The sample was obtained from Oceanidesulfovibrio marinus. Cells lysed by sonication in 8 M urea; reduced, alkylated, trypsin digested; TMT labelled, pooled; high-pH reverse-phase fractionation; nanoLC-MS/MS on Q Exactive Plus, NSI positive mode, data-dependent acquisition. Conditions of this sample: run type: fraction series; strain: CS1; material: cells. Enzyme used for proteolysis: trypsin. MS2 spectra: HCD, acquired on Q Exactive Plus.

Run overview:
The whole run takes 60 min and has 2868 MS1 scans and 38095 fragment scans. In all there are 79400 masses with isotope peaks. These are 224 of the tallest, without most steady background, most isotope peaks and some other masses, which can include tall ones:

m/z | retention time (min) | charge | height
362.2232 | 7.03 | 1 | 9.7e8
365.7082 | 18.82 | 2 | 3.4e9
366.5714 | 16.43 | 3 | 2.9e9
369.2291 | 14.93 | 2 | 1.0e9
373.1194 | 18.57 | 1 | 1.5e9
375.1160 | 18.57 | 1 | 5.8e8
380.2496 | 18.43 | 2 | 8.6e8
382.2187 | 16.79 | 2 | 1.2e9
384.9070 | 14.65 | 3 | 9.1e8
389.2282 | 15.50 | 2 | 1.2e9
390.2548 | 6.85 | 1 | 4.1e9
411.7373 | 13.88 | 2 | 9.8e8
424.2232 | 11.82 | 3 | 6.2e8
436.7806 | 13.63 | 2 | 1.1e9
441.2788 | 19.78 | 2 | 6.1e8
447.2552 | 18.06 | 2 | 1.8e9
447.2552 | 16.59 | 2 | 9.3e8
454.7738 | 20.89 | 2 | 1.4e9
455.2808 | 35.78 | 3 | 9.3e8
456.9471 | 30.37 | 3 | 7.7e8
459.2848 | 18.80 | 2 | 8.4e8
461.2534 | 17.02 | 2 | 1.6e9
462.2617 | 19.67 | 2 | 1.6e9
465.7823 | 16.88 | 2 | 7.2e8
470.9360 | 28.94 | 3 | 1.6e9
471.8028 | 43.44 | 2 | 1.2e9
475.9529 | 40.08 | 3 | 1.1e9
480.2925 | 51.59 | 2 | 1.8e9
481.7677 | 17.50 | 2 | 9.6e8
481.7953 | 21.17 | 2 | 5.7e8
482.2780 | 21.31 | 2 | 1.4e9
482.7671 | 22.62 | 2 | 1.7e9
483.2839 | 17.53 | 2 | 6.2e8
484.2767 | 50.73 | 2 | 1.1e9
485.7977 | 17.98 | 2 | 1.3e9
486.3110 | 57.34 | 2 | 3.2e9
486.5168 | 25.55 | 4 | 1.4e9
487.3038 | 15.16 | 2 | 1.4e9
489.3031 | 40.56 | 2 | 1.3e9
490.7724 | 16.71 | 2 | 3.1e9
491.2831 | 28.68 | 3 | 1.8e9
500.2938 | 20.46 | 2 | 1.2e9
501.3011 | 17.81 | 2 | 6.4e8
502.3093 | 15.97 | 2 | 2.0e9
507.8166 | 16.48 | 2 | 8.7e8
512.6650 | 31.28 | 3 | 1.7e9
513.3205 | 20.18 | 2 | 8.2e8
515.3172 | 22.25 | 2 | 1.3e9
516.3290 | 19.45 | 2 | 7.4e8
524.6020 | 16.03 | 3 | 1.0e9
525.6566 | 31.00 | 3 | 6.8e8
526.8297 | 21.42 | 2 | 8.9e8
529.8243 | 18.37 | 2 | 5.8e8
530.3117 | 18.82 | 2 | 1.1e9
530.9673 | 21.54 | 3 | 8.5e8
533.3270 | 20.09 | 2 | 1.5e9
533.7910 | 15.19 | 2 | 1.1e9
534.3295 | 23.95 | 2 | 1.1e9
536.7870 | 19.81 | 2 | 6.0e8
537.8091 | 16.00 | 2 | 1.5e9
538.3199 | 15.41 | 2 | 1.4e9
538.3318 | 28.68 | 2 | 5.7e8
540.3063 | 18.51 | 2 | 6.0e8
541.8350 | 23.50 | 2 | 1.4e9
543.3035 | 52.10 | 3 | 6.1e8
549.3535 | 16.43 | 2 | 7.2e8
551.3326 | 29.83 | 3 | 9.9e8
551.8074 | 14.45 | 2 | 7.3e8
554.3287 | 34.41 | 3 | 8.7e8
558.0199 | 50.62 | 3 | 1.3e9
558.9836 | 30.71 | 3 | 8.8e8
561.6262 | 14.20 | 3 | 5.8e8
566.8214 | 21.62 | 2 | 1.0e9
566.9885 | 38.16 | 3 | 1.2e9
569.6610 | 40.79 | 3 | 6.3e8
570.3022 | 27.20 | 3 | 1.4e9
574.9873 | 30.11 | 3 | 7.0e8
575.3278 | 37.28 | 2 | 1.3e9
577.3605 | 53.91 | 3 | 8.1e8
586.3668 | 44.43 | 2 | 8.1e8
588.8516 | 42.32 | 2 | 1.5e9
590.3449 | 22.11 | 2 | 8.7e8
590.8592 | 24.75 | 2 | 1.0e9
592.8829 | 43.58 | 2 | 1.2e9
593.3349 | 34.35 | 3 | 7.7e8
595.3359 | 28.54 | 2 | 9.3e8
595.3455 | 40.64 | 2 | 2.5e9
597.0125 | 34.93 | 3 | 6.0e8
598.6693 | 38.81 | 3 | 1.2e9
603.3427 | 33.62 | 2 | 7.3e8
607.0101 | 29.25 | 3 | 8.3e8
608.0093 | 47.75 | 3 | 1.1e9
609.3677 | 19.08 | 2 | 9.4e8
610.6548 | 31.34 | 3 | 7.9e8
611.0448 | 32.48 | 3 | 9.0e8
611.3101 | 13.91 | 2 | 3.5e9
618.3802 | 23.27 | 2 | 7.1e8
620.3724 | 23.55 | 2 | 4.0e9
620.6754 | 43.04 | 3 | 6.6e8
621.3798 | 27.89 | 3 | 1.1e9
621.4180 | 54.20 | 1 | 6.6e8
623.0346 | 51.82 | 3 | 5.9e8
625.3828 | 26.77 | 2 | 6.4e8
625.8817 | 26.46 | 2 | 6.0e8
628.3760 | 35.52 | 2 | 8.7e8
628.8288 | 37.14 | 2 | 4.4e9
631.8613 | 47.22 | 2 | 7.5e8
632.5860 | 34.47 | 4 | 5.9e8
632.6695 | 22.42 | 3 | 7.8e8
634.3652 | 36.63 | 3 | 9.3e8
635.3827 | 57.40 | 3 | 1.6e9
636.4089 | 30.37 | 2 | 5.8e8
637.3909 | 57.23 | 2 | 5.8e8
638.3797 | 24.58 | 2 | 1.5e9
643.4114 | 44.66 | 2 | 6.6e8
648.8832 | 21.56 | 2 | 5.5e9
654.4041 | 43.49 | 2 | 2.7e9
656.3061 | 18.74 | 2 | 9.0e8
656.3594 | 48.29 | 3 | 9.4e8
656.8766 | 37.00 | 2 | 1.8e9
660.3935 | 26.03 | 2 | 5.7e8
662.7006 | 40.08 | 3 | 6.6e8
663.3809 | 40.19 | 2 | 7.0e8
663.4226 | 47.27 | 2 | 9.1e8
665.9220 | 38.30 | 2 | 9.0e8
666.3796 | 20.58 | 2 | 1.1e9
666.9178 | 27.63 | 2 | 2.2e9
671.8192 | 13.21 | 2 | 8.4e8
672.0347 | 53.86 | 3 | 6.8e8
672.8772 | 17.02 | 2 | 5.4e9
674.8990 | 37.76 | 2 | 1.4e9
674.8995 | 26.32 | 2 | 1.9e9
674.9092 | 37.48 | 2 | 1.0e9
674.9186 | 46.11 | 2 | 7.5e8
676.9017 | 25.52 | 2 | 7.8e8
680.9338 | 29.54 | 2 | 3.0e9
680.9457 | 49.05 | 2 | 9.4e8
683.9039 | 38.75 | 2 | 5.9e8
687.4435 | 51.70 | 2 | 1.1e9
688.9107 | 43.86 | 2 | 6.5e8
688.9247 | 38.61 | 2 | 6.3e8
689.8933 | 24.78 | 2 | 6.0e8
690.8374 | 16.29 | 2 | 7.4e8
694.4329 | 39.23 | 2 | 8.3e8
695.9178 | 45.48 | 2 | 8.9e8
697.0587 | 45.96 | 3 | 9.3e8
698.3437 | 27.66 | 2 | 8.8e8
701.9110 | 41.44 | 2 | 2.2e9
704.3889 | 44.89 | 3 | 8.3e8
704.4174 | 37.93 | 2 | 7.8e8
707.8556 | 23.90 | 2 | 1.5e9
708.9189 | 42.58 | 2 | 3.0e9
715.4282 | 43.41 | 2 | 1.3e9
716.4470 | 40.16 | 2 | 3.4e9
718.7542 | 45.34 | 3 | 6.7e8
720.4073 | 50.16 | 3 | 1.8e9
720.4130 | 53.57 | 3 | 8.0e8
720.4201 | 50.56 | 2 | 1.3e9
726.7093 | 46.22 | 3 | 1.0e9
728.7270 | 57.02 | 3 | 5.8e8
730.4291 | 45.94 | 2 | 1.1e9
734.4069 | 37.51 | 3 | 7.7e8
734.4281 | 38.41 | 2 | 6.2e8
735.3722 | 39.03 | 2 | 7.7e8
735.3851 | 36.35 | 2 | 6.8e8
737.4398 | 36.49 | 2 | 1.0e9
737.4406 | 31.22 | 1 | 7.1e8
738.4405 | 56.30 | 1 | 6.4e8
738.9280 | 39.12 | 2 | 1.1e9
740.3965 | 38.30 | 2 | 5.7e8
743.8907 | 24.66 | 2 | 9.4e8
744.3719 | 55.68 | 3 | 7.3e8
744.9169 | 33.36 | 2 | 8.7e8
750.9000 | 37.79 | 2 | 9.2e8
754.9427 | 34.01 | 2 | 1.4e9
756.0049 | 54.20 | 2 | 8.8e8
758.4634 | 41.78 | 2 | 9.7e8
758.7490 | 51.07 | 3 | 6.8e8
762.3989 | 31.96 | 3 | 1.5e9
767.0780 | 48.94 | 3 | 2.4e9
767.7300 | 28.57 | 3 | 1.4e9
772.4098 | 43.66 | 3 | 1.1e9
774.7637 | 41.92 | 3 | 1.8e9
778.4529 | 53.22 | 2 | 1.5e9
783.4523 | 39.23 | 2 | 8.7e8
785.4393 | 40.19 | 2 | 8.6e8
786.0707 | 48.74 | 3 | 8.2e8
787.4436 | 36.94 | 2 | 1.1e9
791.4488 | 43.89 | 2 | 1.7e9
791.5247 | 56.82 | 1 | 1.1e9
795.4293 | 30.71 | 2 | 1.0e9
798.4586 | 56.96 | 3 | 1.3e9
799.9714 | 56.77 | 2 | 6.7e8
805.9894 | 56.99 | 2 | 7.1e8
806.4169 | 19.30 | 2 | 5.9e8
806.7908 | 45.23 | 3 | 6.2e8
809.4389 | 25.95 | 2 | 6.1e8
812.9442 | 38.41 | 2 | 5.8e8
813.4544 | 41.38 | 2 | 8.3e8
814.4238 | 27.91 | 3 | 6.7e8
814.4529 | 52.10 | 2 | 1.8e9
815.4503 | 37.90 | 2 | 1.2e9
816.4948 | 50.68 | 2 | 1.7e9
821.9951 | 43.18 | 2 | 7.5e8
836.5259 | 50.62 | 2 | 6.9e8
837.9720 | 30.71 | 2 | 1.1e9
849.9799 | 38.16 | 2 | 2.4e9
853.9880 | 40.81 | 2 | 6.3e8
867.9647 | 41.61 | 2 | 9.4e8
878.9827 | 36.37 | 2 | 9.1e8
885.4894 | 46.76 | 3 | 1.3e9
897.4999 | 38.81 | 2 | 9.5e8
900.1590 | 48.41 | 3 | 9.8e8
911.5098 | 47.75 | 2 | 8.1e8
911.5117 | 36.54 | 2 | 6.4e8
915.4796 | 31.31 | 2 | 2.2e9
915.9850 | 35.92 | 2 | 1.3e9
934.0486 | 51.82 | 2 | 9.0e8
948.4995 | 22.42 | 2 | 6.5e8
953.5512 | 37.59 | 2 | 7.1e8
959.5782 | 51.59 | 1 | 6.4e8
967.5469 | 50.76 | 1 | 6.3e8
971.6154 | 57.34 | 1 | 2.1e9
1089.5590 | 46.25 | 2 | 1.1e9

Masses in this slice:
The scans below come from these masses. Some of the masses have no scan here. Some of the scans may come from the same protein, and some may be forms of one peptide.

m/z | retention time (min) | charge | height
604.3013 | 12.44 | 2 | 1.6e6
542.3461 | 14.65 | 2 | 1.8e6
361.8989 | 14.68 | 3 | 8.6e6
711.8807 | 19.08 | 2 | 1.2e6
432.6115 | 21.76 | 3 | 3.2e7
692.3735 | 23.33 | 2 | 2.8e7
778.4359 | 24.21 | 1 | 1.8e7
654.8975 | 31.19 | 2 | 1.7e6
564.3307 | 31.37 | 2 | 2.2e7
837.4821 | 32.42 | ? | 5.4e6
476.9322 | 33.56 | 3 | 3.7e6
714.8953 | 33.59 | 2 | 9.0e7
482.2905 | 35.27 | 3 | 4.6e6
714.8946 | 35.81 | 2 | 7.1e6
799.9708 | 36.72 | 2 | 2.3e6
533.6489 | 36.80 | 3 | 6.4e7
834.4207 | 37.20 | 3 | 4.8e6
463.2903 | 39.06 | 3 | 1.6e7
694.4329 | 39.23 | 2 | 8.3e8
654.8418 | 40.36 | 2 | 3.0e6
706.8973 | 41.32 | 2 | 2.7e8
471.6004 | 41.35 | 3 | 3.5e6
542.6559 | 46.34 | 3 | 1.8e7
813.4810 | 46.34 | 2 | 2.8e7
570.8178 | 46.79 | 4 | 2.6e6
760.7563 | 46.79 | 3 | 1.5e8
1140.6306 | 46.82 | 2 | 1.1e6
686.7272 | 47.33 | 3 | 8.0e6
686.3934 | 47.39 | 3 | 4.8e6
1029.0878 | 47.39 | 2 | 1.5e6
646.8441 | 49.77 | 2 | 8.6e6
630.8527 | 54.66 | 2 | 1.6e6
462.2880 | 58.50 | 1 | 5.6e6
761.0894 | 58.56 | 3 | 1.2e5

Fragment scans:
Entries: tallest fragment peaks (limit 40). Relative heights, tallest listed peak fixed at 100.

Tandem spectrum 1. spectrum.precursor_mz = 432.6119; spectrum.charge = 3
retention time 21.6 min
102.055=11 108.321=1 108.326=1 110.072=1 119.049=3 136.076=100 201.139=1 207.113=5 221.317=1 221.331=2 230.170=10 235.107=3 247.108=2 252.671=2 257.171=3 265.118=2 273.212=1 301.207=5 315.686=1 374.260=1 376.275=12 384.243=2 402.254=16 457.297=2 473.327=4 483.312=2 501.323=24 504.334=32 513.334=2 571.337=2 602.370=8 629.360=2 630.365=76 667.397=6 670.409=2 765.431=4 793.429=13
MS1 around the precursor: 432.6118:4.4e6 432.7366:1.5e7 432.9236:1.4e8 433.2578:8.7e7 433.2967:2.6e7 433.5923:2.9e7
Top hit: [+229.1629]-AGGVGVIHK[+229.1629] 90%
Protein: Inosine-5'-monophosphate dehydrogenase (guaB, A0A6P1ZEJ9)
Identified fragments:
110.07 → imm H
230.17 → intact tag
257.17 → y2(2+)
273.21 → a1
301.21 → b1
376.28 → y1
513.33 → y2
571.34 → b5
670.41 → b6
Apparently also in the isolation window: [+229.1629]-ATVEYAGK[+229.1629], 3+, precursor 432.92. Ions: b2 402.25, b3 501.32, y3 504.33, b4 630.37, y4 667.40, b5 793.43

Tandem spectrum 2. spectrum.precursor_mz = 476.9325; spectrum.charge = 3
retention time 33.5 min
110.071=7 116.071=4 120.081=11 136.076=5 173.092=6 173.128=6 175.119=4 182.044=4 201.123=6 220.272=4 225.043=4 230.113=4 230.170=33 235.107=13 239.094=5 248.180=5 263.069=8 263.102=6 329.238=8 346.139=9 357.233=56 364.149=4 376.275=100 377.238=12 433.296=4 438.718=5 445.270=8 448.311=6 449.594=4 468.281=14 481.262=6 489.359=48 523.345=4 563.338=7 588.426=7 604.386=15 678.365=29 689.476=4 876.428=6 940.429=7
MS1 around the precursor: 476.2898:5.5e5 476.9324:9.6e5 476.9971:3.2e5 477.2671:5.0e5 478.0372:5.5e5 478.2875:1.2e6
Top hit: [+229.1629]-FVSDM[+15.9949]DLK[+229.1629] 99%
Protein: Inosine-5'-monophosphate dehydrogenase (guaB, A0A6P1ZEJ9)
Identified fragments:
120.08 → imm F
230.17 → intact tag
263.07 → DM[+15.9949] internal
376.28 → y1
377.24 → b1
448.31 → a2
489.36 → y2
563.34 → b3
604.39 → y3
678.37 → b4
876.43 → b6-CH4SO
940.43 → b6

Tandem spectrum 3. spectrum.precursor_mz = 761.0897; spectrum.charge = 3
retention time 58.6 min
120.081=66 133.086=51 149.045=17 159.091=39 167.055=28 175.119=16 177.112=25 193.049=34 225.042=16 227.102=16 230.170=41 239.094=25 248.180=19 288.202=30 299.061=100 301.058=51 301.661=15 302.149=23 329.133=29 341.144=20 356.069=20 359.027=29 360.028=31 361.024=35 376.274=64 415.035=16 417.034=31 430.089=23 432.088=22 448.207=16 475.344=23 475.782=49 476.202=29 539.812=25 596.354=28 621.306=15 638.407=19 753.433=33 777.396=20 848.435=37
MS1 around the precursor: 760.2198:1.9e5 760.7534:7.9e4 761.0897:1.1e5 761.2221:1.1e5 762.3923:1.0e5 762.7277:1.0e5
Top hit: [+229.1629]-RPVVPGDQLILNC[+57.0215]WDIR with an M+1 precursor 65%
Protein: 3-hydroxyacyl-[acyl-carrier-protein] dehydratase FabZ (fabZ, A0A6P1ZAL8), if the peptide is right
Identified fragments:
159.09 → imm W
175.12 → y1
230.17 → intact tag
288.20 → y2
475.78 → b7(2+)
539.81 → b8(2+)
596.35 → b9(2+)

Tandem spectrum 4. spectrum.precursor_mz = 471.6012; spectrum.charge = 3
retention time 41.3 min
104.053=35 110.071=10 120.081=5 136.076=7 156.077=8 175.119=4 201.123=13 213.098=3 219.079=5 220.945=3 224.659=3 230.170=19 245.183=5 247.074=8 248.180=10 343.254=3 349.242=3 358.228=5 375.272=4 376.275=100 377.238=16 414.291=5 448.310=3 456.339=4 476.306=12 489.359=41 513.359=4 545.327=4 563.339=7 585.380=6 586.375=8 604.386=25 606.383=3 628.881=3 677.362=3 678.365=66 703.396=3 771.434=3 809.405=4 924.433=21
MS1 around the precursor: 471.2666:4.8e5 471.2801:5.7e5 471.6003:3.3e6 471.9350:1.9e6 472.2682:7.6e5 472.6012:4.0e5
Compared with scan 2, the neutral mass is about 15.99 Da lighter. Recurring here: that scan's b1, b3, b4, y1, y2 and y3. Shifted by that mass: scan 2's b6 to 924.43.
Top hit: [+229.1629]-FVSDMDLK[+229.1629] 99%
Protein: Inosine-5'-monophosphate dehydrogenase (guaB, A0A6P1ZEJ9)
Identified fragments:
104.05 → imm M
120.08 → imm F
219.08 → DM-CO internal
230.17 → intact tag
245.18 → y2(2+)
247.07 → DM internal
349.24 → a1
376.28 → y1
377.24 → b1
448.31 → a2
476.31 → b2
489.36 → y2
545.33 → b3-H2O
563.34 → b3
586.38 → y3-H2O
604.39 → y3
678.37 → b4
809.41 → b5
924.43 → b6

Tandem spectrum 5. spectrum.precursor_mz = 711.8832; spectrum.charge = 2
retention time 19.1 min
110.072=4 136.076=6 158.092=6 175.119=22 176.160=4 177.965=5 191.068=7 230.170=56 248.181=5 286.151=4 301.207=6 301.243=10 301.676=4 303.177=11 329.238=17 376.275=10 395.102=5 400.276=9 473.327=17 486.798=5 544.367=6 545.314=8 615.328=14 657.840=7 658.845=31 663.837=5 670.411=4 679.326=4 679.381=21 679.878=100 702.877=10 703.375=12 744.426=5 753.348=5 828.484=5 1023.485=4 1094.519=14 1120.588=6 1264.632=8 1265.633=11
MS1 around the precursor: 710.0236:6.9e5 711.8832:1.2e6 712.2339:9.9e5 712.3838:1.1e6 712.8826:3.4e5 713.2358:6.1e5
Top hit: [+229.1629]-VAGNVGTYEGAR 99%
Protein: Inosine-5'-monophosphate dehydrogenase (guaB, A0A6P1ZEJ9)
Identified fragments:
136.08 → imm Y
158.09 → y1-NH3
175.12 → y1
230.17 → intact tag
286.15 → y3-NH3
301.24 → a1
303.18 → y3
329.24 → b1
400.28 → b2
670.41 → b5
702.88 → prec-H2O(2+)
703.38 → prec-NH3(2+)
753.35 → y7
828.48 → b7
1023.49 → y10
1094.52 → y11
1120.59 → b9

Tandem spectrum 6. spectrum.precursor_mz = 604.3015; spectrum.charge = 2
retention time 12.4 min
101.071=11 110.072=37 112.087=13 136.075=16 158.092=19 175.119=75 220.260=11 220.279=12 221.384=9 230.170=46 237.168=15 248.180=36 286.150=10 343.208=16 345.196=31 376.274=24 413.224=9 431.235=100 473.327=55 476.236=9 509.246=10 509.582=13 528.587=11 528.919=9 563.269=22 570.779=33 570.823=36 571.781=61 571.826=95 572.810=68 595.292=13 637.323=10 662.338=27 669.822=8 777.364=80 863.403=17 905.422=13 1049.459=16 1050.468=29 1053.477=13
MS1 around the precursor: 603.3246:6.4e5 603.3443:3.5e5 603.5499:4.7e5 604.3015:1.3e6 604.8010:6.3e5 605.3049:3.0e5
Top hit: [+229.1629]-N[+0.9840]MSVDQQR 99%
Protein: Inosine-5'-monophosphate dehydrogenase (guaB, A0A6P1ZEJ9)
Identified fragments:
101.07 → imm Q
112.09 → imm R-NH3
158.09 → y1-NH3
175.12 → y1
230.17 → intact tag
286.15 → y2-NH3
345.20 → b1
413.22 → y3-H2O
431.24 → y3
476.24 → b2
563.27 → b3
595.29 → prec-H2O(2+)
662.34 → b4
777.36 → b5
863.40 → y7
905.42 → b6

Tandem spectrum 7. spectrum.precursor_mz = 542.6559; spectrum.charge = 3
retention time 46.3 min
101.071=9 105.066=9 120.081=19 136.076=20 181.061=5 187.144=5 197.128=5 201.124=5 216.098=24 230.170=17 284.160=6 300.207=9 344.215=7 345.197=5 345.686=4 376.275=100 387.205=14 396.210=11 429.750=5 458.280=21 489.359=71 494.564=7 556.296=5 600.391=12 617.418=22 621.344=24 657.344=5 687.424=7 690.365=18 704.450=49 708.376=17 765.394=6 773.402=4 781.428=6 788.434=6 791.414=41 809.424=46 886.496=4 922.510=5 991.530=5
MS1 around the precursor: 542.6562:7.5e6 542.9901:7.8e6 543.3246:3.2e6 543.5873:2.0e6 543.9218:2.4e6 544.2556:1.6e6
Top hit: [+229.1629]-DLYSTISQLK[+229.1629] 99%
Protein: Uncharacterized protein (E8L03_11095, A0ABX6NFP9)
Identified fragments:
101.07 → imm Q
136.08 → imm Y
201.12 → IS internal
216.10 → SQ internal
230.17 → intact tag
344.22 → y4-NH3(2+)
345.20 → b1
376.28 → y1
458.28 → b2
489.36 → y2
600.39 → y3-NH3
617.42 → y3
621.34 → b3
687.42 → y4-NH3
690.37 → b4-H2O
704.45 → y4
708.38 → b4
781.43 → a5
791.41 → b5-H2O
809.42 → b5
922.51 → b6
991.53 → b7-H2O

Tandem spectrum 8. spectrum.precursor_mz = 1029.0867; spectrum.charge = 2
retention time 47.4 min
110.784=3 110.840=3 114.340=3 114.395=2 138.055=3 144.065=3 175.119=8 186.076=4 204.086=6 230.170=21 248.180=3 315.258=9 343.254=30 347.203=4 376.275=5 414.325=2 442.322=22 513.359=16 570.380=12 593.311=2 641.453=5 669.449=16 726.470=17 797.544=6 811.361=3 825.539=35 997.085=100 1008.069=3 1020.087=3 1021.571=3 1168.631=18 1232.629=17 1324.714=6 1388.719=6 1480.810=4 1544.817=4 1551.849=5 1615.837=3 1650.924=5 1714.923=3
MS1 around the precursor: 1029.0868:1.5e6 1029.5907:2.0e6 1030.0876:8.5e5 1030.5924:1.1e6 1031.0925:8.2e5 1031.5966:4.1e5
Top hit: [+229.1629]-IVAGVGVPQVTAIM[+15.9949]EATR 99%
Protein: Inosine-5'-monophosphate dehydrogenase (guaB, A0A6P1ZEJ9)
Identified fragments:
175.12 → y1
230.17 → intact tag
315.26 → a1
343.25 → b1
347.20 → y3
414.33 → a2
442.32 → b2
513.36 → b3
570.38 → b4
641.45 → a5
669.45 → b5
726.47 → b6
797.54 → a7
825.54 → b7
997.09 → prec-CH4SO(2+)
1020.09 → prec-H2O(2+)
1168.63 → y11-CH4SO
1232.63 → y11
1324.71 → y13-CH4SO
1388.72 → y13
1480.81 → y15-CH4SO
1544.82 → y15
1551.85 → y16-CH4SO
1615.84 → y16
1650.92 → y17-CH4SO
1714.92 → y17

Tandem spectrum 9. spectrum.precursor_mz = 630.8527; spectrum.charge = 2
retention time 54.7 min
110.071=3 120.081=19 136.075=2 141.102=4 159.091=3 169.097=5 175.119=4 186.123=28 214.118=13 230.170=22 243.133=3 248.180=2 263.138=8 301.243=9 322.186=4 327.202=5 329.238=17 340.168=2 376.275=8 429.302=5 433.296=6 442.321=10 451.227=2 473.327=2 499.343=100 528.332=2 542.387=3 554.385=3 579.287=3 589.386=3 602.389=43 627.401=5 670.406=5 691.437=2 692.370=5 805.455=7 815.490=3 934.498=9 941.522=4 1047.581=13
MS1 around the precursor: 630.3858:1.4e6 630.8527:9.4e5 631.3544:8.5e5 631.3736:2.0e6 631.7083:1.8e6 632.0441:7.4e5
Top hit: NVLELLQEFR 99%
Protein: HlyC/CorC family transporter (DQK91_20820, A0A6P1ZA33)
Identified fragments:
120.08 → imm F
175.12 → y1
186.12 → a2
214.12 → b2
322.19 → y2
327.20 → b3
451.23 → y3
579.29 → y4
692.37 → y5
805.46 → y6
934.50 → y7
1047.58 → y8

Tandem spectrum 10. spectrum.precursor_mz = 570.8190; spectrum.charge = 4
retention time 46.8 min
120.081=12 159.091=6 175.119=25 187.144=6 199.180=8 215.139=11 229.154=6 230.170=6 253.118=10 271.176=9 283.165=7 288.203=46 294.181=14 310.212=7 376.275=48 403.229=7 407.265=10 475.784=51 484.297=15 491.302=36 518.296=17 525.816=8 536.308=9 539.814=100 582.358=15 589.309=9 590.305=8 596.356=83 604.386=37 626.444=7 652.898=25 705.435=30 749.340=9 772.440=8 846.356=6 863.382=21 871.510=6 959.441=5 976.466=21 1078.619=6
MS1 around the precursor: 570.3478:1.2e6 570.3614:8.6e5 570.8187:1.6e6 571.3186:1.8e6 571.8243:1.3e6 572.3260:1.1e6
Top hit: [+229.1629]-RPVVPGDQLILNC[+57.0215]WDIR 99%
Protein: 3-hydroxyacyl-[acyl-carrier-protein] dehydratase FabZ (fabZ, A0A6P1ZAL8)
Identified fragments:
159.09 → imm W
175.12 → y1
230.17 → intact tag
271.18 → y2-NH3
288.20 → y2
403.23 → y3
475.78 → b7(2+)
539.81 → b8(2+)
589.31 → y4
596.36 → b9(2+)
652.90 → b10(2+)
749.34 → y5
846.36 → y6-NH3
863.38 → y6
959.44 → y7-NH3
976.47 → y7
1078.62 → b8

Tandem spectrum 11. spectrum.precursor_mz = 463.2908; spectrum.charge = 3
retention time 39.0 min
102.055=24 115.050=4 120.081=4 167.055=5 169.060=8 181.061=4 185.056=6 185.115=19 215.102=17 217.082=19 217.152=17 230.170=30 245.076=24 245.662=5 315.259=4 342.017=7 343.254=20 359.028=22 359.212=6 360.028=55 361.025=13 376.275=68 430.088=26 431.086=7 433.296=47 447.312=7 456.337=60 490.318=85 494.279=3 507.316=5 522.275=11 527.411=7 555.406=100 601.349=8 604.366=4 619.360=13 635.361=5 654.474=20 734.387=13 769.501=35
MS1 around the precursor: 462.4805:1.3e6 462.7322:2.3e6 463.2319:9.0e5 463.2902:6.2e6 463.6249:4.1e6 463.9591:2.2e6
Top hit: [+229.1629]-LLVVDEGGK[+229.1629] 99%
Protein: Inosine-5'-monophosphate dehydrogenase (guaB, A0A6P1ZEJ9)
Identified fragments:
102.06 → imm E
115.05 → GG internal
215.10 → VD internal
217.08 → DE-CO internal
217.15 → y2(2+)
230.17 → intact tag
245.08 → DE internal
245.66 → y3(2+)
315.26 → a1
343.25 → b1
376.28 → y1
433.30 → y2
456.34 → b2
490.32 → y3
527.41 → a3
555.41 → b3
601.35 → y4-H2O
619.36 → y4
654.47 → b4
734.39 → y5
769.50 → b5

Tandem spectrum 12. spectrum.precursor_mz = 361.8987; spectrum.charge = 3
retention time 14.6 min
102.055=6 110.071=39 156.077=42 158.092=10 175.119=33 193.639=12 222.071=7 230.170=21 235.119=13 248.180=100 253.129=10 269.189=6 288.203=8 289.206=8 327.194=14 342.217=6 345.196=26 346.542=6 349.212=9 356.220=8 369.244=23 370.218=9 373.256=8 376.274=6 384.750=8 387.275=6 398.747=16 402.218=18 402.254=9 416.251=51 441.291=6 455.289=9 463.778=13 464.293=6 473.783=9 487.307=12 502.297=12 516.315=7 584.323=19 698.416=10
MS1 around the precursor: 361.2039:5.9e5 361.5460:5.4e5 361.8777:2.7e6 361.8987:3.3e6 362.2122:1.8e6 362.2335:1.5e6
Top hit: QIRWIVLR 95%
Protein: HlyC/CorC family transporter (DQK91_20820, A0A6P1ZA33)
Identified fragments:
158.09 → y1-NH3
175.12 → y1
288.20 → y2
349.21 → b5(2+)
356.22 → prec-NH3(3+)
387.28 → y3
398.75 → b6(2+)
455.29 → b7(2+)
584.32 → b4

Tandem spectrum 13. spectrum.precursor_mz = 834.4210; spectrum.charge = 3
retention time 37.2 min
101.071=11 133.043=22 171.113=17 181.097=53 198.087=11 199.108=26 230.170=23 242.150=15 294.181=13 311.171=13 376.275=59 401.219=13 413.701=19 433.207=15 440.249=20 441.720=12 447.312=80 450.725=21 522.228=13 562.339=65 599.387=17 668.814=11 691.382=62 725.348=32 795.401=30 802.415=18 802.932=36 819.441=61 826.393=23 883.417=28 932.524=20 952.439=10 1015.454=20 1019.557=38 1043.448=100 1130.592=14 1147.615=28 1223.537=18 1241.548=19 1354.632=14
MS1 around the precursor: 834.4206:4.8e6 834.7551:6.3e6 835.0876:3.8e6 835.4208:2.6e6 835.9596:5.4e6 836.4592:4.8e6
Top hit: [+229.1629]-SGMGYTGC[+57.0215]PTIQSLQEDAK[+229.1629] 99%
Protein: Inosine-5'-monophosphate dehydrogenase (guaB, A0A6P1ZEJ9)
Identified fragments:
101.07 → imm Q
133.04 → imm C(cam)
171.11 → PT-CO internal
181.10 → PT-H2O internal
199.11 → PT internal
230.17 → intact tag
242.15 → IQ internal
376.28 → y1
401.22 → y5-H2O(2+)
440.25 → PTIQ internal
447.31 → y2
562.34 → y3
691.38 → y4
725.35 → b5
802.42 → y5-NH3
819.44 → y5
826.39 → b6
883.42 → b7
932.52 → y6
1015.45 → a8
1019.56 → y7
1043.45 → b8
1130.59 → y8-NH3
1147.62 → y8
1223.54 → b10-H2O
1241.55 → b10
1354.63 → b11

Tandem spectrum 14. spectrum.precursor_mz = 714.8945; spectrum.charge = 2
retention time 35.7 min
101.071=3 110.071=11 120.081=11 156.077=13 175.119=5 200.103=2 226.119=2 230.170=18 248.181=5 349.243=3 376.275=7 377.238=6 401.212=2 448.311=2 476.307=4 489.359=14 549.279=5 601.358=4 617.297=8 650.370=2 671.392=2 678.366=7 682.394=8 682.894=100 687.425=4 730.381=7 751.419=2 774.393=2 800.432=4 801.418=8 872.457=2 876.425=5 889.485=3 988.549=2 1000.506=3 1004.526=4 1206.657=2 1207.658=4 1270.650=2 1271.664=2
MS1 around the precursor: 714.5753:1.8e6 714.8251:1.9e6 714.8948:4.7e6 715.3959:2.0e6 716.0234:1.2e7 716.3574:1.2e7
Same neutral mass as scan 2, in a different charge state, but 2 min later. Shared peaks include scan 2's b1, b4, y1 and y2.
Top hit: [+229.1629]-FVSDM[+15.9949]DLK[+229.1629] 99%
Protein: Inosine-5'-monophosphate dehydrogenase (guaB, A0A6P1ZEJ9)
Identified fragments:
120.08 → imm F
230.17 → intact tag
349.24 → a1
376.28 → y1
377.24 → b1
448.31 → a2
476.31 → b2
489.36 → y2
650.37 → a4
678.37 → b4
682.89 → prec-CH4SO(2+)
687.43 → y4-CH4SO
751.42 → y4
876.43 → b6-CH4SO
889.49 → y6-CH4SO
988.55 → y7-CH4SO

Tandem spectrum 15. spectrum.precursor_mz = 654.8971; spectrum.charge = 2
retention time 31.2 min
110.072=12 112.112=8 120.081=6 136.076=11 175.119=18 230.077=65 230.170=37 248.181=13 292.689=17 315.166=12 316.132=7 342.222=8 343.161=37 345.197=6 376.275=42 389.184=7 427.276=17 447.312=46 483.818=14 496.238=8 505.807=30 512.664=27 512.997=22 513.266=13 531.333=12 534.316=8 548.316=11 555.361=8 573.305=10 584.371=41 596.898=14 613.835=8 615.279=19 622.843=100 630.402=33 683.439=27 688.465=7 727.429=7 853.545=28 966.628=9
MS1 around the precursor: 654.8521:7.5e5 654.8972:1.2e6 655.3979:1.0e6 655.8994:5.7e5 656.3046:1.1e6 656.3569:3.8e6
Top hit: DNIIGIVHAK[+229.1629] 99%
Protein: HlyC/CorC family transporter (DQK91_20820, A0A6P1ZA33)
Identified fragments:
110.07 → imm H
230.08 → b2
230.17 → intact tag
315.17 → a3
343.16 → b3
376.28 → y1
427.28 → y6(2+)
447.31 → y2
483.82 → y7(2+)
496.24 → b5-NH3
513.27 → b5
584.37 → y3
683.44 → y4
853.55 → y6
966.63 → y7

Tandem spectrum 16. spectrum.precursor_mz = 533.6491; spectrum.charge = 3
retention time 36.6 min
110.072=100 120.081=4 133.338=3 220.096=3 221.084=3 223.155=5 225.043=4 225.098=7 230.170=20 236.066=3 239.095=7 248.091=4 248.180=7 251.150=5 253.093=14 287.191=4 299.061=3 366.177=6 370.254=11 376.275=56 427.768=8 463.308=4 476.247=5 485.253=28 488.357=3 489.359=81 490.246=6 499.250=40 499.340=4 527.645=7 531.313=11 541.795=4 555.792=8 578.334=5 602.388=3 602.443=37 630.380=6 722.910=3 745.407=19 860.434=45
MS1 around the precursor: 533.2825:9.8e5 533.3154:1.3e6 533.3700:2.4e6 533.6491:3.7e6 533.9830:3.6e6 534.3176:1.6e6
Top hit: [+229.1629]-GPFVDDHLIK[+229.1629] 99%
Protein: Small ribosomal subunit protein uS19 (rpsS, A0A6P1ZCM3)
Identified fragments:
110.07 → imm H
120.08 → imm F
223.16 → HL-CO internal
225.10 → DH-CO internal
230.17 → intact tag
251.15 → HL internal
253.09 → DH internal
287.19 → b1
366.18 → DHL internal
370.25 → y4(2+)
376.28 → y1
427.77 → y5(2+)
489.36 → y2
490.25 → b7-H2O(2+)
499.25 → b7(2+)
527.65 → prec-H2O(3+)
531.31 → b3
555.79 → b8(2+)
602.39 → a4
602.44 → y3
630.38 → b4
745.41 → b5
860.43 → b6

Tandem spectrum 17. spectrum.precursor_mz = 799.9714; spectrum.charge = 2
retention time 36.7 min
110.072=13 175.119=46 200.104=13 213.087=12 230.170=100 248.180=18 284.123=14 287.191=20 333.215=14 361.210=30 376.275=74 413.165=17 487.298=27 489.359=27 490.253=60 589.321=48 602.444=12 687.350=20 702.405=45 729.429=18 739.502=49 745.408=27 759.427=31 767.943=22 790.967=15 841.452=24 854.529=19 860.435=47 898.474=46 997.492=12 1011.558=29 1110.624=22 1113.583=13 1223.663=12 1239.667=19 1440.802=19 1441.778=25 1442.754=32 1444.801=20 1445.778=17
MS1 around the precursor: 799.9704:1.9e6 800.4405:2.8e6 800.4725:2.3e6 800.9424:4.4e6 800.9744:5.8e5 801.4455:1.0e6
The same neutral mass as scan 16, at another charge and at about the same time. Recurring here: scan 16's b1, b5, b6, y1, y2 and y3.
Top hit: [+229.1629]-GPFVDDHLIK[+229.1629] 99%
Protein: Small ribosomal subunit protein uS19 (rpsS, A0A6P1ZCM3)
Identified fragments:
110.07 → imm H
230.17 → intact tag
287.19 → b1
376.28 → y1
489.36 → y2
602.44 → y3
739.50 → y4
745.41 → b5
790.97 → prec-H2O(2+)
854.53 → y5
860.44 → b6
997.49 → b7
1223.66 → b9
Apparently also in the isolation window: [+229.1629]-MEVLGPAGEAQLR, 2+, precursor 800.44. Ions: y1 175.12, y4 487.30, b2 490.25, b3 589.32, b4 702.41, b5 759.43, y8 841.45, y9 898.47, y10 1011.56, y11 1110.62, b9 1113.58, y12 1239.67

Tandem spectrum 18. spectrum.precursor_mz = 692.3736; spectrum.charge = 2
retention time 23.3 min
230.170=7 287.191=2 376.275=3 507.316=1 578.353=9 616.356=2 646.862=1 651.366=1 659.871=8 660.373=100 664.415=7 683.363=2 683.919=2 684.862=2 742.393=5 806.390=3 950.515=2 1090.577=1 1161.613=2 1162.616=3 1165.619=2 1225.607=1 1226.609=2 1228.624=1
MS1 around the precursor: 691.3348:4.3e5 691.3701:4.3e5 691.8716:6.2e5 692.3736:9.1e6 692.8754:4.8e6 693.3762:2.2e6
Top hit: [+229.1629]-GM[+15.9949]GSIDAMK[+229.1629] 90%
Protein: Inosine-5'-monophosphate dehydrogenase (guaB, A0A6P1ZEJ9)
Identified fragments:
230.17 → intact tag
287.19 → b1
376.28 → y1
507.32 → y2
578.35 → y3
660.37 → prec-CH4SO(2+)
683.36 → prec-H2O(2+)
742.39 → b6-CH4SO
806.39 → b6
950.52 → y7

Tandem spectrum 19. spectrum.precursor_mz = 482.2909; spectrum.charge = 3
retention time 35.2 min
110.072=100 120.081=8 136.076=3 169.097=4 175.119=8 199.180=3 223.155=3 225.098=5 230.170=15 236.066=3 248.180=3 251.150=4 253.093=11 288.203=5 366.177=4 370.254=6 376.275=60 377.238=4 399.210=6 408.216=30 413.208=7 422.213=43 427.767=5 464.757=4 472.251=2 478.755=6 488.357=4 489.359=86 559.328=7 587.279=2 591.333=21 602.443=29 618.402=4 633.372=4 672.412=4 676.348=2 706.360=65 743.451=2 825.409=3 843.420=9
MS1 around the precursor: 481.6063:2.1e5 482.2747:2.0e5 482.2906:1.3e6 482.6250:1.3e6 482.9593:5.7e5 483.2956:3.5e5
Relative to scan 16, this peptide measures about 154.07 Da lighter. The peaks in common include scan 16's y1, y2, y3, y4(2+) and y5(2+). Moved by the same mass, divided by the ion's charge: that scan's b3 to 377.24 (b1 here), b5 to 591.33 (b3 here), b6 to 706.36 (b4 here), b7(2+) to 422.21 (b5(2+) here), b8(2+) to 478.76 (b6(2+) here).
Top hit: [+229.1629]-FVDDHLIK[+229.1629] 99%
Protein: Small ribosomal subunit protein uS19 (rpsS, A0A6P1ZCM3)
Identified fragments:
110.07 → imm H
120.08 → imm F
223.16 → HL-CO internal
225.10 → DH-CO internal
230.17 → intact tag
251.15 → HL internal
253.09 → DH internal
366.18 → DHL internal
370.25 → y4(2+)
376.28 → y1
377.24 → b1
413.21 → b5-H2O(2+)
422.21 → b5(2+)
427.77 → y5(2+)
478.76 → b6(2+)
489.36 → y2
591.33 → b3
602.44 → y3
706.36 → b4
825.41 → b5-H2O
843.42 → b5

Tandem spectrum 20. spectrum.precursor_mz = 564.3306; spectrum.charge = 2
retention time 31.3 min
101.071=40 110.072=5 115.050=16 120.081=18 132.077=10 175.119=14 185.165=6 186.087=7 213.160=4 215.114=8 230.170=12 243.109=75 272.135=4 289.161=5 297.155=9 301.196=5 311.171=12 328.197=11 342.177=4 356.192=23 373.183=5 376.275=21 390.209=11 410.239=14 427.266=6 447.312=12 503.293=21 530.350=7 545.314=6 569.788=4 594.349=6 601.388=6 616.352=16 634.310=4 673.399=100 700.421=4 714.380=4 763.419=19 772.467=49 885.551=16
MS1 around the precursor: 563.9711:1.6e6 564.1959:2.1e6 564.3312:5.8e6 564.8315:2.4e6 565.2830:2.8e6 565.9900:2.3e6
Top hit: GGQLVGILTNR 99%
Protein: Inosine-5'-monophosphate dehydrogenase (guaB, A0A6P1ZEJ9)
Identified fragments:
101.07 → imm Q
115.05 → b2
175.12 → y1
185.17 → LV-CO internal
186.09 → GQ internal
213.16 → LV internal
215.11 → a3
243.11 → b3
272.14 → y2-NH3
289.16 → y2
328.20 → y6-H2O(2+)
356.19 → b4
373.18 → y3-NH3
390.21 → y3
503.29 → y4
673.40 → y6
772.47 → y7
885.55 → y8

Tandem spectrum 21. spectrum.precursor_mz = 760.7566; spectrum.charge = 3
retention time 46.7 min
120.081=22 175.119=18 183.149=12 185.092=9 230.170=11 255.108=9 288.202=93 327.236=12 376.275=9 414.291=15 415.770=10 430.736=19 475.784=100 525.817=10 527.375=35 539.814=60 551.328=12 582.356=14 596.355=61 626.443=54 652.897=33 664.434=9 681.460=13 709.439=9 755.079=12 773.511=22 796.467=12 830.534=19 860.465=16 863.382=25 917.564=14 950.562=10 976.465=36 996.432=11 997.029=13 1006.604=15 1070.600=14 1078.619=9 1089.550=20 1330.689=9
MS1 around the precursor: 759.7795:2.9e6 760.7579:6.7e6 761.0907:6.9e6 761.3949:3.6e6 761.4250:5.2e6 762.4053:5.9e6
Same neutral mass as scan 10, in a different charge state and at about the same time. Shared peaks include scan 10's b8, b8(2+), b9(2+), b10(2+), y1, y2, y6 and y7.
Top hit: [+229.1629]-RPVVPGDQLILNC[+57.0215]WDIR 99%
Protein: 3-hydroxyacyl-[acyl-carrier-protein] dehydratase FabZ (fabZ, A0A6P1ZAL8)
Identified fragments:
175.12 → y1
230.17 → intact tag
288.20 → y2
475.78 → b7(2+)
539.81 → b8(2+)
596.36 → b9(2+)
652.90 → b10(2+)
664.43 → b4-NH3
681.46 → b4
709.44 → b11(2+)
755.08 → prec-NH3(3+)
863.38 → y6
950.56 → b7
976.47 → y7
997.03 → b15(2+)
1078.62 → b8
1089.55 → y8
1330.69 → y10

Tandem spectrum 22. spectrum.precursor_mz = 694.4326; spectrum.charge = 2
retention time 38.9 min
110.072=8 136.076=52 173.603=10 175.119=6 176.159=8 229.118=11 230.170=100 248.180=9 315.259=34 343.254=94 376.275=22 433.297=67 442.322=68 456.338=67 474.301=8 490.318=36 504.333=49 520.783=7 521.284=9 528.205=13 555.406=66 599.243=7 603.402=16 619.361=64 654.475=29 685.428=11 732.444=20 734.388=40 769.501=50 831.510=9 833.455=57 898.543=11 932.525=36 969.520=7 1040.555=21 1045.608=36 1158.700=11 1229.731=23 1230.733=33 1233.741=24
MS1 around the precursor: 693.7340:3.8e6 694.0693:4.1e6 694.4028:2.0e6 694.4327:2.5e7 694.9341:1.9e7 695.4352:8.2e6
The same neutral mass as scan 11, at another charge and at about the same time. Recurring here: that scan's b3, b4, b5, y1, y2, y3, y4 and y5.
Top hit: [+229.1629]-LLVVDEGGK[+229.1629] 99%
Protein: Inosine-5'-monophosphate dehydrogenase (guaB, A0A6P1ZEJ9)
Identified fragments:
230.17 → intact tag
315.26 → a1
343.25 → b1
376.28 → y1
433.30 → y2
456.34 → b2
490.32 → y3
555.41 → b3
619.36 → y4
654.48 → b4
685.43 → prec-H2O(2+)
734.39 → y5
769.50 → b5
833.46 → y6
898.54 → b6
932.53 → y7
1045.61 → y8

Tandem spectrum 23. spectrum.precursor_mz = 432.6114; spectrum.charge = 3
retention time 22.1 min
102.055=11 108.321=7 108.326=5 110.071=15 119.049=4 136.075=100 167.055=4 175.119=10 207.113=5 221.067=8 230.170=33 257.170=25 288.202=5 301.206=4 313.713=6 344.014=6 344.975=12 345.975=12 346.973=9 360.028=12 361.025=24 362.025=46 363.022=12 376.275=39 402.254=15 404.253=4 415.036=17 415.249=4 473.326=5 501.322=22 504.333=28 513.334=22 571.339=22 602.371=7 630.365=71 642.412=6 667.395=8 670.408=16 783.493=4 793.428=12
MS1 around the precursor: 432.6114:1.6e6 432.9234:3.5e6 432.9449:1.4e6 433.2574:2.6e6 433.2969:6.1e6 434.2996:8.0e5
The same precursor as scan 1. Shared peaks include scan 1's b1, b5, b6, y1, y2 and y2(2+).
Top hit: [+229.1629]-AGGVGVIHK[+229.1629] 99%
Protein: Inosine-5'-monophosphate dehydrogenase (guaB, A0A6P1ZEJ9)
Identified fragments:
110.07 → imm H
230.17 → intact tag
257.17 → y2(2+)
301.21 → b1
313.71 → y3(2+)
376.28 → y1
415.25 → b3
513.33 → y2
571.34 → b5
642.41 → a6
670.41 → b6
783.49 → b7
Apparently also in the isolation window: [+229.1629]-ATVEYAGK[+229.1629], 3+, precursor 432.92. Ions: b2 402.25, b3 501.32, y3 504.33, b4 630.37, y4 667.40, b5 793.43

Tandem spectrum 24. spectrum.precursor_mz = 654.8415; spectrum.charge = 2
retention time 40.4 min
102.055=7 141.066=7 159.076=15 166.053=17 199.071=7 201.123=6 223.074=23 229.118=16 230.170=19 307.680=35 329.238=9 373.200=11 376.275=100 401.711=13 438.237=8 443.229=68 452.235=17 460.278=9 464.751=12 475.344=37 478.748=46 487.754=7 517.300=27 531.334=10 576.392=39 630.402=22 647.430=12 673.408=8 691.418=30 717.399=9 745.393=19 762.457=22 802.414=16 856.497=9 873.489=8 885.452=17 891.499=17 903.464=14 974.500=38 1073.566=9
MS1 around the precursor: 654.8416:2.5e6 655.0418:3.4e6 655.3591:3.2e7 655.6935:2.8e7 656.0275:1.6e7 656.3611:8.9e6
Top hit: [+229.1629]-STIVPEMVGM[+15.9949] 75%
Protein: Small ribosomal subunit protein uS19 (rpsS, A0A6P1ZCM3), if the peptide is right
Identified fragments:
102.06 → imm E
159.08 → y2-CH4SO
166.05 → y1
223.07 → y2
230.17 → intact tag
531.33 → b3
630.40 → b4
856.50 → b6

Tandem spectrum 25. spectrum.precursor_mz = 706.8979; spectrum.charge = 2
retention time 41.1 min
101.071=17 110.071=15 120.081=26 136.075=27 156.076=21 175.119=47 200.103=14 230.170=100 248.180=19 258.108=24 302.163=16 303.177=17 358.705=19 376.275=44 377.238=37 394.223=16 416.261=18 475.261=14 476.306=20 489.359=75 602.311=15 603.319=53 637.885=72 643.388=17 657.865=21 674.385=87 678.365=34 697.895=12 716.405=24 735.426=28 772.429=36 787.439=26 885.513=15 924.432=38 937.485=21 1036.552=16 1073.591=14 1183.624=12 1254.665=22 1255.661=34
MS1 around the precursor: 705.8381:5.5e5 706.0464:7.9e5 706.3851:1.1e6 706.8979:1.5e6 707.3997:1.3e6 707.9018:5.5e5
The same neutral mass as scan 4, in a different charge state and at about the same time. Shared peaks include scan 4's b1, b2, b4, b6, y1 and y2.
Top hit: [+229.1629]-FVSDMDLK[+229.1629] 99%
Protein: Inosine-5'-monophosphate dehydrogenase (guaB, A0A6P1ZEJ9)
Identified fragments:
120.08 → imm F
230.17 → intact tag
376.28 → y1
377.24 → b1
476.31 → b2
489.36 → y2
678.37 → b4
697.90 → prec-H2O(2+)
735.43 → y4
924.43 → b6
937.49 → y6
1036.55 → y7

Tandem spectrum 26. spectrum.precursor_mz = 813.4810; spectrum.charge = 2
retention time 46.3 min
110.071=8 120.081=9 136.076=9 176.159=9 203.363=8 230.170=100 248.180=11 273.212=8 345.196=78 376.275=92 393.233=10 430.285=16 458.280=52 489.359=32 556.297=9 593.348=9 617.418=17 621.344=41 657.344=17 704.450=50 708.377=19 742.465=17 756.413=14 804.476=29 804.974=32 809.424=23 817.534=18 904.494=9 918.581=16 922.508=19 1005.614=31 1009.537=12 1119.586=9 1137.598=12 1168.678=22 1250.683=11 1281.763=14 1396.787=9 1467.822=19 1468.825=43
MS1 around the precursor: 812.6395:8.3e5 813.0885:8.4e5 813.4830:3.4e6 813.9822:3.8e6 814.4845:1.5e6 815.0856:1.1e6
Same neutral mass as scan 7, in a different charge state and at about the same time. The peaks in common include scan 7's b3, b4, b5, b6, y1, y2, y3 and y4.
Top hit: [+229.1629]-DLYSTISQLK[+229.1629] 99%
Protein: Uncharacterized protein (E8L03_11095, A0ABX6NFP9)
Identified fragments:
136.08 → imm Y
230.17 → intact tag
345.20 → b1
376.28 → y1
430.29 → a2
458.28 → b2
489.36 → y2
593.35 → a3
617.42 → y3
621.34 → b3
704.45 → y4
708.38 → b4
804.48 → prec-H2O(2+)
804.97 → prec-H2O(2+) isotope
809.42 → b5
817.53 → y5
904.49 → b6-H2O
918.58 → y6
922.51 → b6
1005.61 → y7
1009.54 → b7
1119.59 → b8-H2O
1137.60 → b8
1168.68 → y8
1250.68 → b9
1281.76 → y9

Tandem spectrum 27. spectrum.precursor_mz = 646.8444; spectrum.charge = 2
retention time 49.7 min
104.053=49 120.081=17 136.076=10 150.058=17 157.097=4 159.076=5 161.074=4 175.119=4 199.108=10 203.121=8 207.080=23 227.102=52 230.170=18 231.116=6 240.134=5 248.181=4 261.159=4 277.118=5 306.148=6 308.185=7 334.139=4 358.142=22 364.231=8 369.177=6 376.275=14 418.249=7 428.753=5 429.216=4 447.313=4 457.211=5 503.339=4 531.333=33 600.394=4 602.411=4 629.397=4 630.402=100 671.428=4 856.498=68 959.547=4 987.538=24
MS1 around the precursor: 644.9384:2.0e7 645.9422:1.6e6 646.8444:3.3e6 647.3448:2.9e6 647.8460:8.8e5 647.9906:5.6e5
Top hit: [+229.1629]-STIVPEMVGM 99%
Protein: Small ribosomal subunit protein uS19 (rpsS, A0A6P1ZCM3)
Identified fragments:
104.05 → imm M
150.06 → y1
157.10 → VG internal
199.11 → PE-CO internal
203.12 → MV-CO internal
207.08 → y2
227.10 → PE internal
230.17 → intact tag
231.12 → MV internal
306.15 → y3
358.14 → PEM internal
418.25 → b2
457.21 → VPEM internal
503.34 → a3
531.33 → b3
602.41 → a4
630.40 → b4
856.50 → b6
959.55 → a7
987.54 → b7

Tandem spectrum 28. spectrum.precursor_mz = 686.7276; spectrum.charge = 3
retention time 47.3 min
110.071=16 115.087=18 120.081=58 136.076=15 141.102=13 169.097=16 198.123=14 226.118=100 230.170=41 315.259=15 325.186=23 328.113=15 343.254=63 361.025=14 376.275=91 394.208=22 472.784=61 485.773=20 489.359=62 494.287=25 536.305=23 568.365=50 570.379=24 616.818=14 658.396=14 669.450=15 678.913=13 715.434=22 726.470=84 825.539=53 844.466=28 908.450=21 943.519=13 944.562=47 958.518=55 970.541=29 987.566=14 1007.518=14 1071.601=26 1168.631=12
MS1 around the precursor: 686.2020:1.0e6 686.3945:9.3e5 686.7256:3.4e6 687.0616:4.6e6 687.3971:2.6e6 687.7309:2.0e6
Top hit: [+229.1629]-IVAGVGVPQVTAIM[+15.9949]EATR with an M+1 precursor 90%
Protein: Inosine-5'-monophosphate dehydrogenase (guaB, A0A6P1ZEJ9)
Identified fragments:
230.17 → intact tag
315.26 → a1
325.19 → VPQ internal
343.25 → b1
570.38 → b4
616.82 → y11(2+)
669.45 → b5
726.47 → b6
825.54 → b7
908.45 → y8
943.52 → y9-CH4SO
1007.52 → y9
1168.63 → y11-CH4SO

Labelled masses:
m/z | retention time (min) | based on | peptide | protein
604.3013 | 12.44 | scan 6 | [+229.1629]-N[+0.9840]MSVDQQR | guaB
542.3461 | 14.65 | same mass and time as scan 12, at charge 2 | QIRWIVLR | HlyC/CorC family transporter (A0A6P1ZA33)
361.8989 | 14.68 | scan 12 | QIRWIVLR | HlyC/CorC family transporter (A0A6P1ZA33)
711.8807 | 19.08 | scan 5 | [+229.1629]-VAGNVGTYEGAR | guaB
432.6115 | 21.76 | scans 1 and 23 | [+229.1629]-AGGVGVIHK[+229.1629] | guaB
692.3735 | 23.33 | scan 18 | [+229.1629]-GM[+15.9949]GSIDAMK[+229.1629] | guaB
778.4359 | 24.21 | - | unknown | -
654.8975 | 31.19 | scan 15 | DNIIGIVHAK[+229.1629] | HlyC/CorC family transporter (A0A6P1ZA33)
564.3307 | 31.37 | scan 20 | GGQLVGILTNR | guaB
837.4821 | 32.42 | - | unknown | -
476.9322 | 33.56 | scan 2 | [+229.1629]-FVSDM[+15.9949]DLK[+229.1629] | guaB
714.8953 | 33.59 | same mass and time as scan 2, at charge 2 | [+229.1629]-FVSDM[+15.9949]DLK[+229.1629] | guaB
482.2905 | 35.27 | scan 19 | [+229.1629]-FVDDHLIK[+229.1629] | rpsS
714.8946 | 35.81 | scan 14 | [+229.1629]-FVSDM[+15.9949]DLK[+229.1629] | guaB
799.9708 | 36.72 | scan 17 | [+229.1629]-GPFVDDHLIK[+229.1629] | rpsS
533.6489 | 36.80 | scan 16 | [+229.1629]-GPFVDDHLIK[+229.1629] | rpsS
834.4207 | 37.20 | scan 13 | [+229.1629]-SGMGYTGC[+57.0215]PTIQSLQEDAK[+229.1629] | guaB
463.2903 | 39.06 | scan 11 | [+229.1629]-LLVVDEGGK[+229.1629] | guaB
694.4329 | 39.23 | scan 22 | [+229.1629]-LLVVDEGGK[+229.1629] | guaB
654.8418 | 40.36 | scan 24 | [+229.1629]-STIVPEMVGM[+15.9949] (uncertain) | rpsS, if the peptide is right
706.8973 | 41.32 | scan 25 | [+229.1629]-FVSDMDLK[+229.1629] | guaB
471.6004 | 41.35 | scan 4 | [+229.1629]-FVSDMDLK[+229.1629] | guaB
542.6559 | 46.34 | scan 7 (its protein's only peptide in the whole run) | [+229.1629]-DLYSTISQLK[+229.1629] | Uncharacterized protein (A0ABX6NFP9) (rests on one peptide)
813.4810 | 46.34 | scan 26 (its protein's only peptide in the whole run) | [+229.1629]-DLYSTISQLK[+229.1629] | Uncharacterized protein (A0ABX6NFP9) (rests on one peptide)
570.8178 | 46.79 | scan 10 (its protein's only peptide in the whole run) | [+229.1629]-RPVVPGDQLILNC[+57.0215]WDIR | fabZ (rests on one peptide)
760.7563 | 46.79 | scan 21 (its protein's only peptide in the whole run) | [+229.1629]-RPVVPGDQLILNC[+57.0215]WDIR | fabZ (rests on one peptide)
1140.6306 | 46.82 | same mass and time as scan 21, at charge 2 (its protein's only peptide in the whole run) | [+229.1629]-RPVVPGDQLILNC[+57.0215]WDIR | fabZ (rests on one peptide)
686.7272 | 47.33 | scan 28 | [+229.1629]-IVAGVGVPQVTAIM[+15.9949]EATR with an M+1 precursor | guaB
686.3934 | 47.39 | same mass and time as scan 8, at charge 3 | [+229.1629]-IVAGVGVPQVTAIM[+15.9949]EATR | guaB
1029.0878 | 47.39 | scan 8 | [+229.1629]-IVAGVGVPQVTAIM[+15.9949]EATR | guaB
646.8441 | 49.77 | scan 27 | [+229.1629]-STIVPEMVGM | rpsS
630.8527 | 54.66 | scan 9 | NVLELLQEFR | HlyC/CorC family transporter (A0A6P1ZA33)
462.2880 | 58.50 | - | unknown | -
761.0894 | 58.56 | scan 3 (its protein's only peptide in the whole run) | [+229.1629]-RPVVPGDQLILNC[+57.0215]WDIR with an M+1 precursor (uncertain) | fabZ, if the peptide is right (rests on one peptide)

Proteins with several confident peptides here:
- Scans 1, 2, 4, 5, 6, 8, 11, 13, 14, 18, 20, 22, 23, 25 and 28: 9 peptides of Inosine-5'-monophosphate dehydrogenase (guaB, A0A6P1ZEJ9). These scans cover residues 64-80, 126-136, 140-147, 181-189, 272-283, 307-324, 385-393 and 440-458 of its 489 residues.
- Scans 9, 12 and 15: 3 peptides of HlyC/CorC family transporter (DQK91_20820, A0A6P1ZA33). These scans cover residues 99-108, 144-153 and 267-274 of its 287 residues.
- Scans 16, 17, 19 and 27: 3 peptides of Small ribosomal subunit protein uS19 (rpsS, A0A6P1ZCM3). These scans cover residues 8-17 and 38-47 of its 93 residues. Scan 24 may belong here too.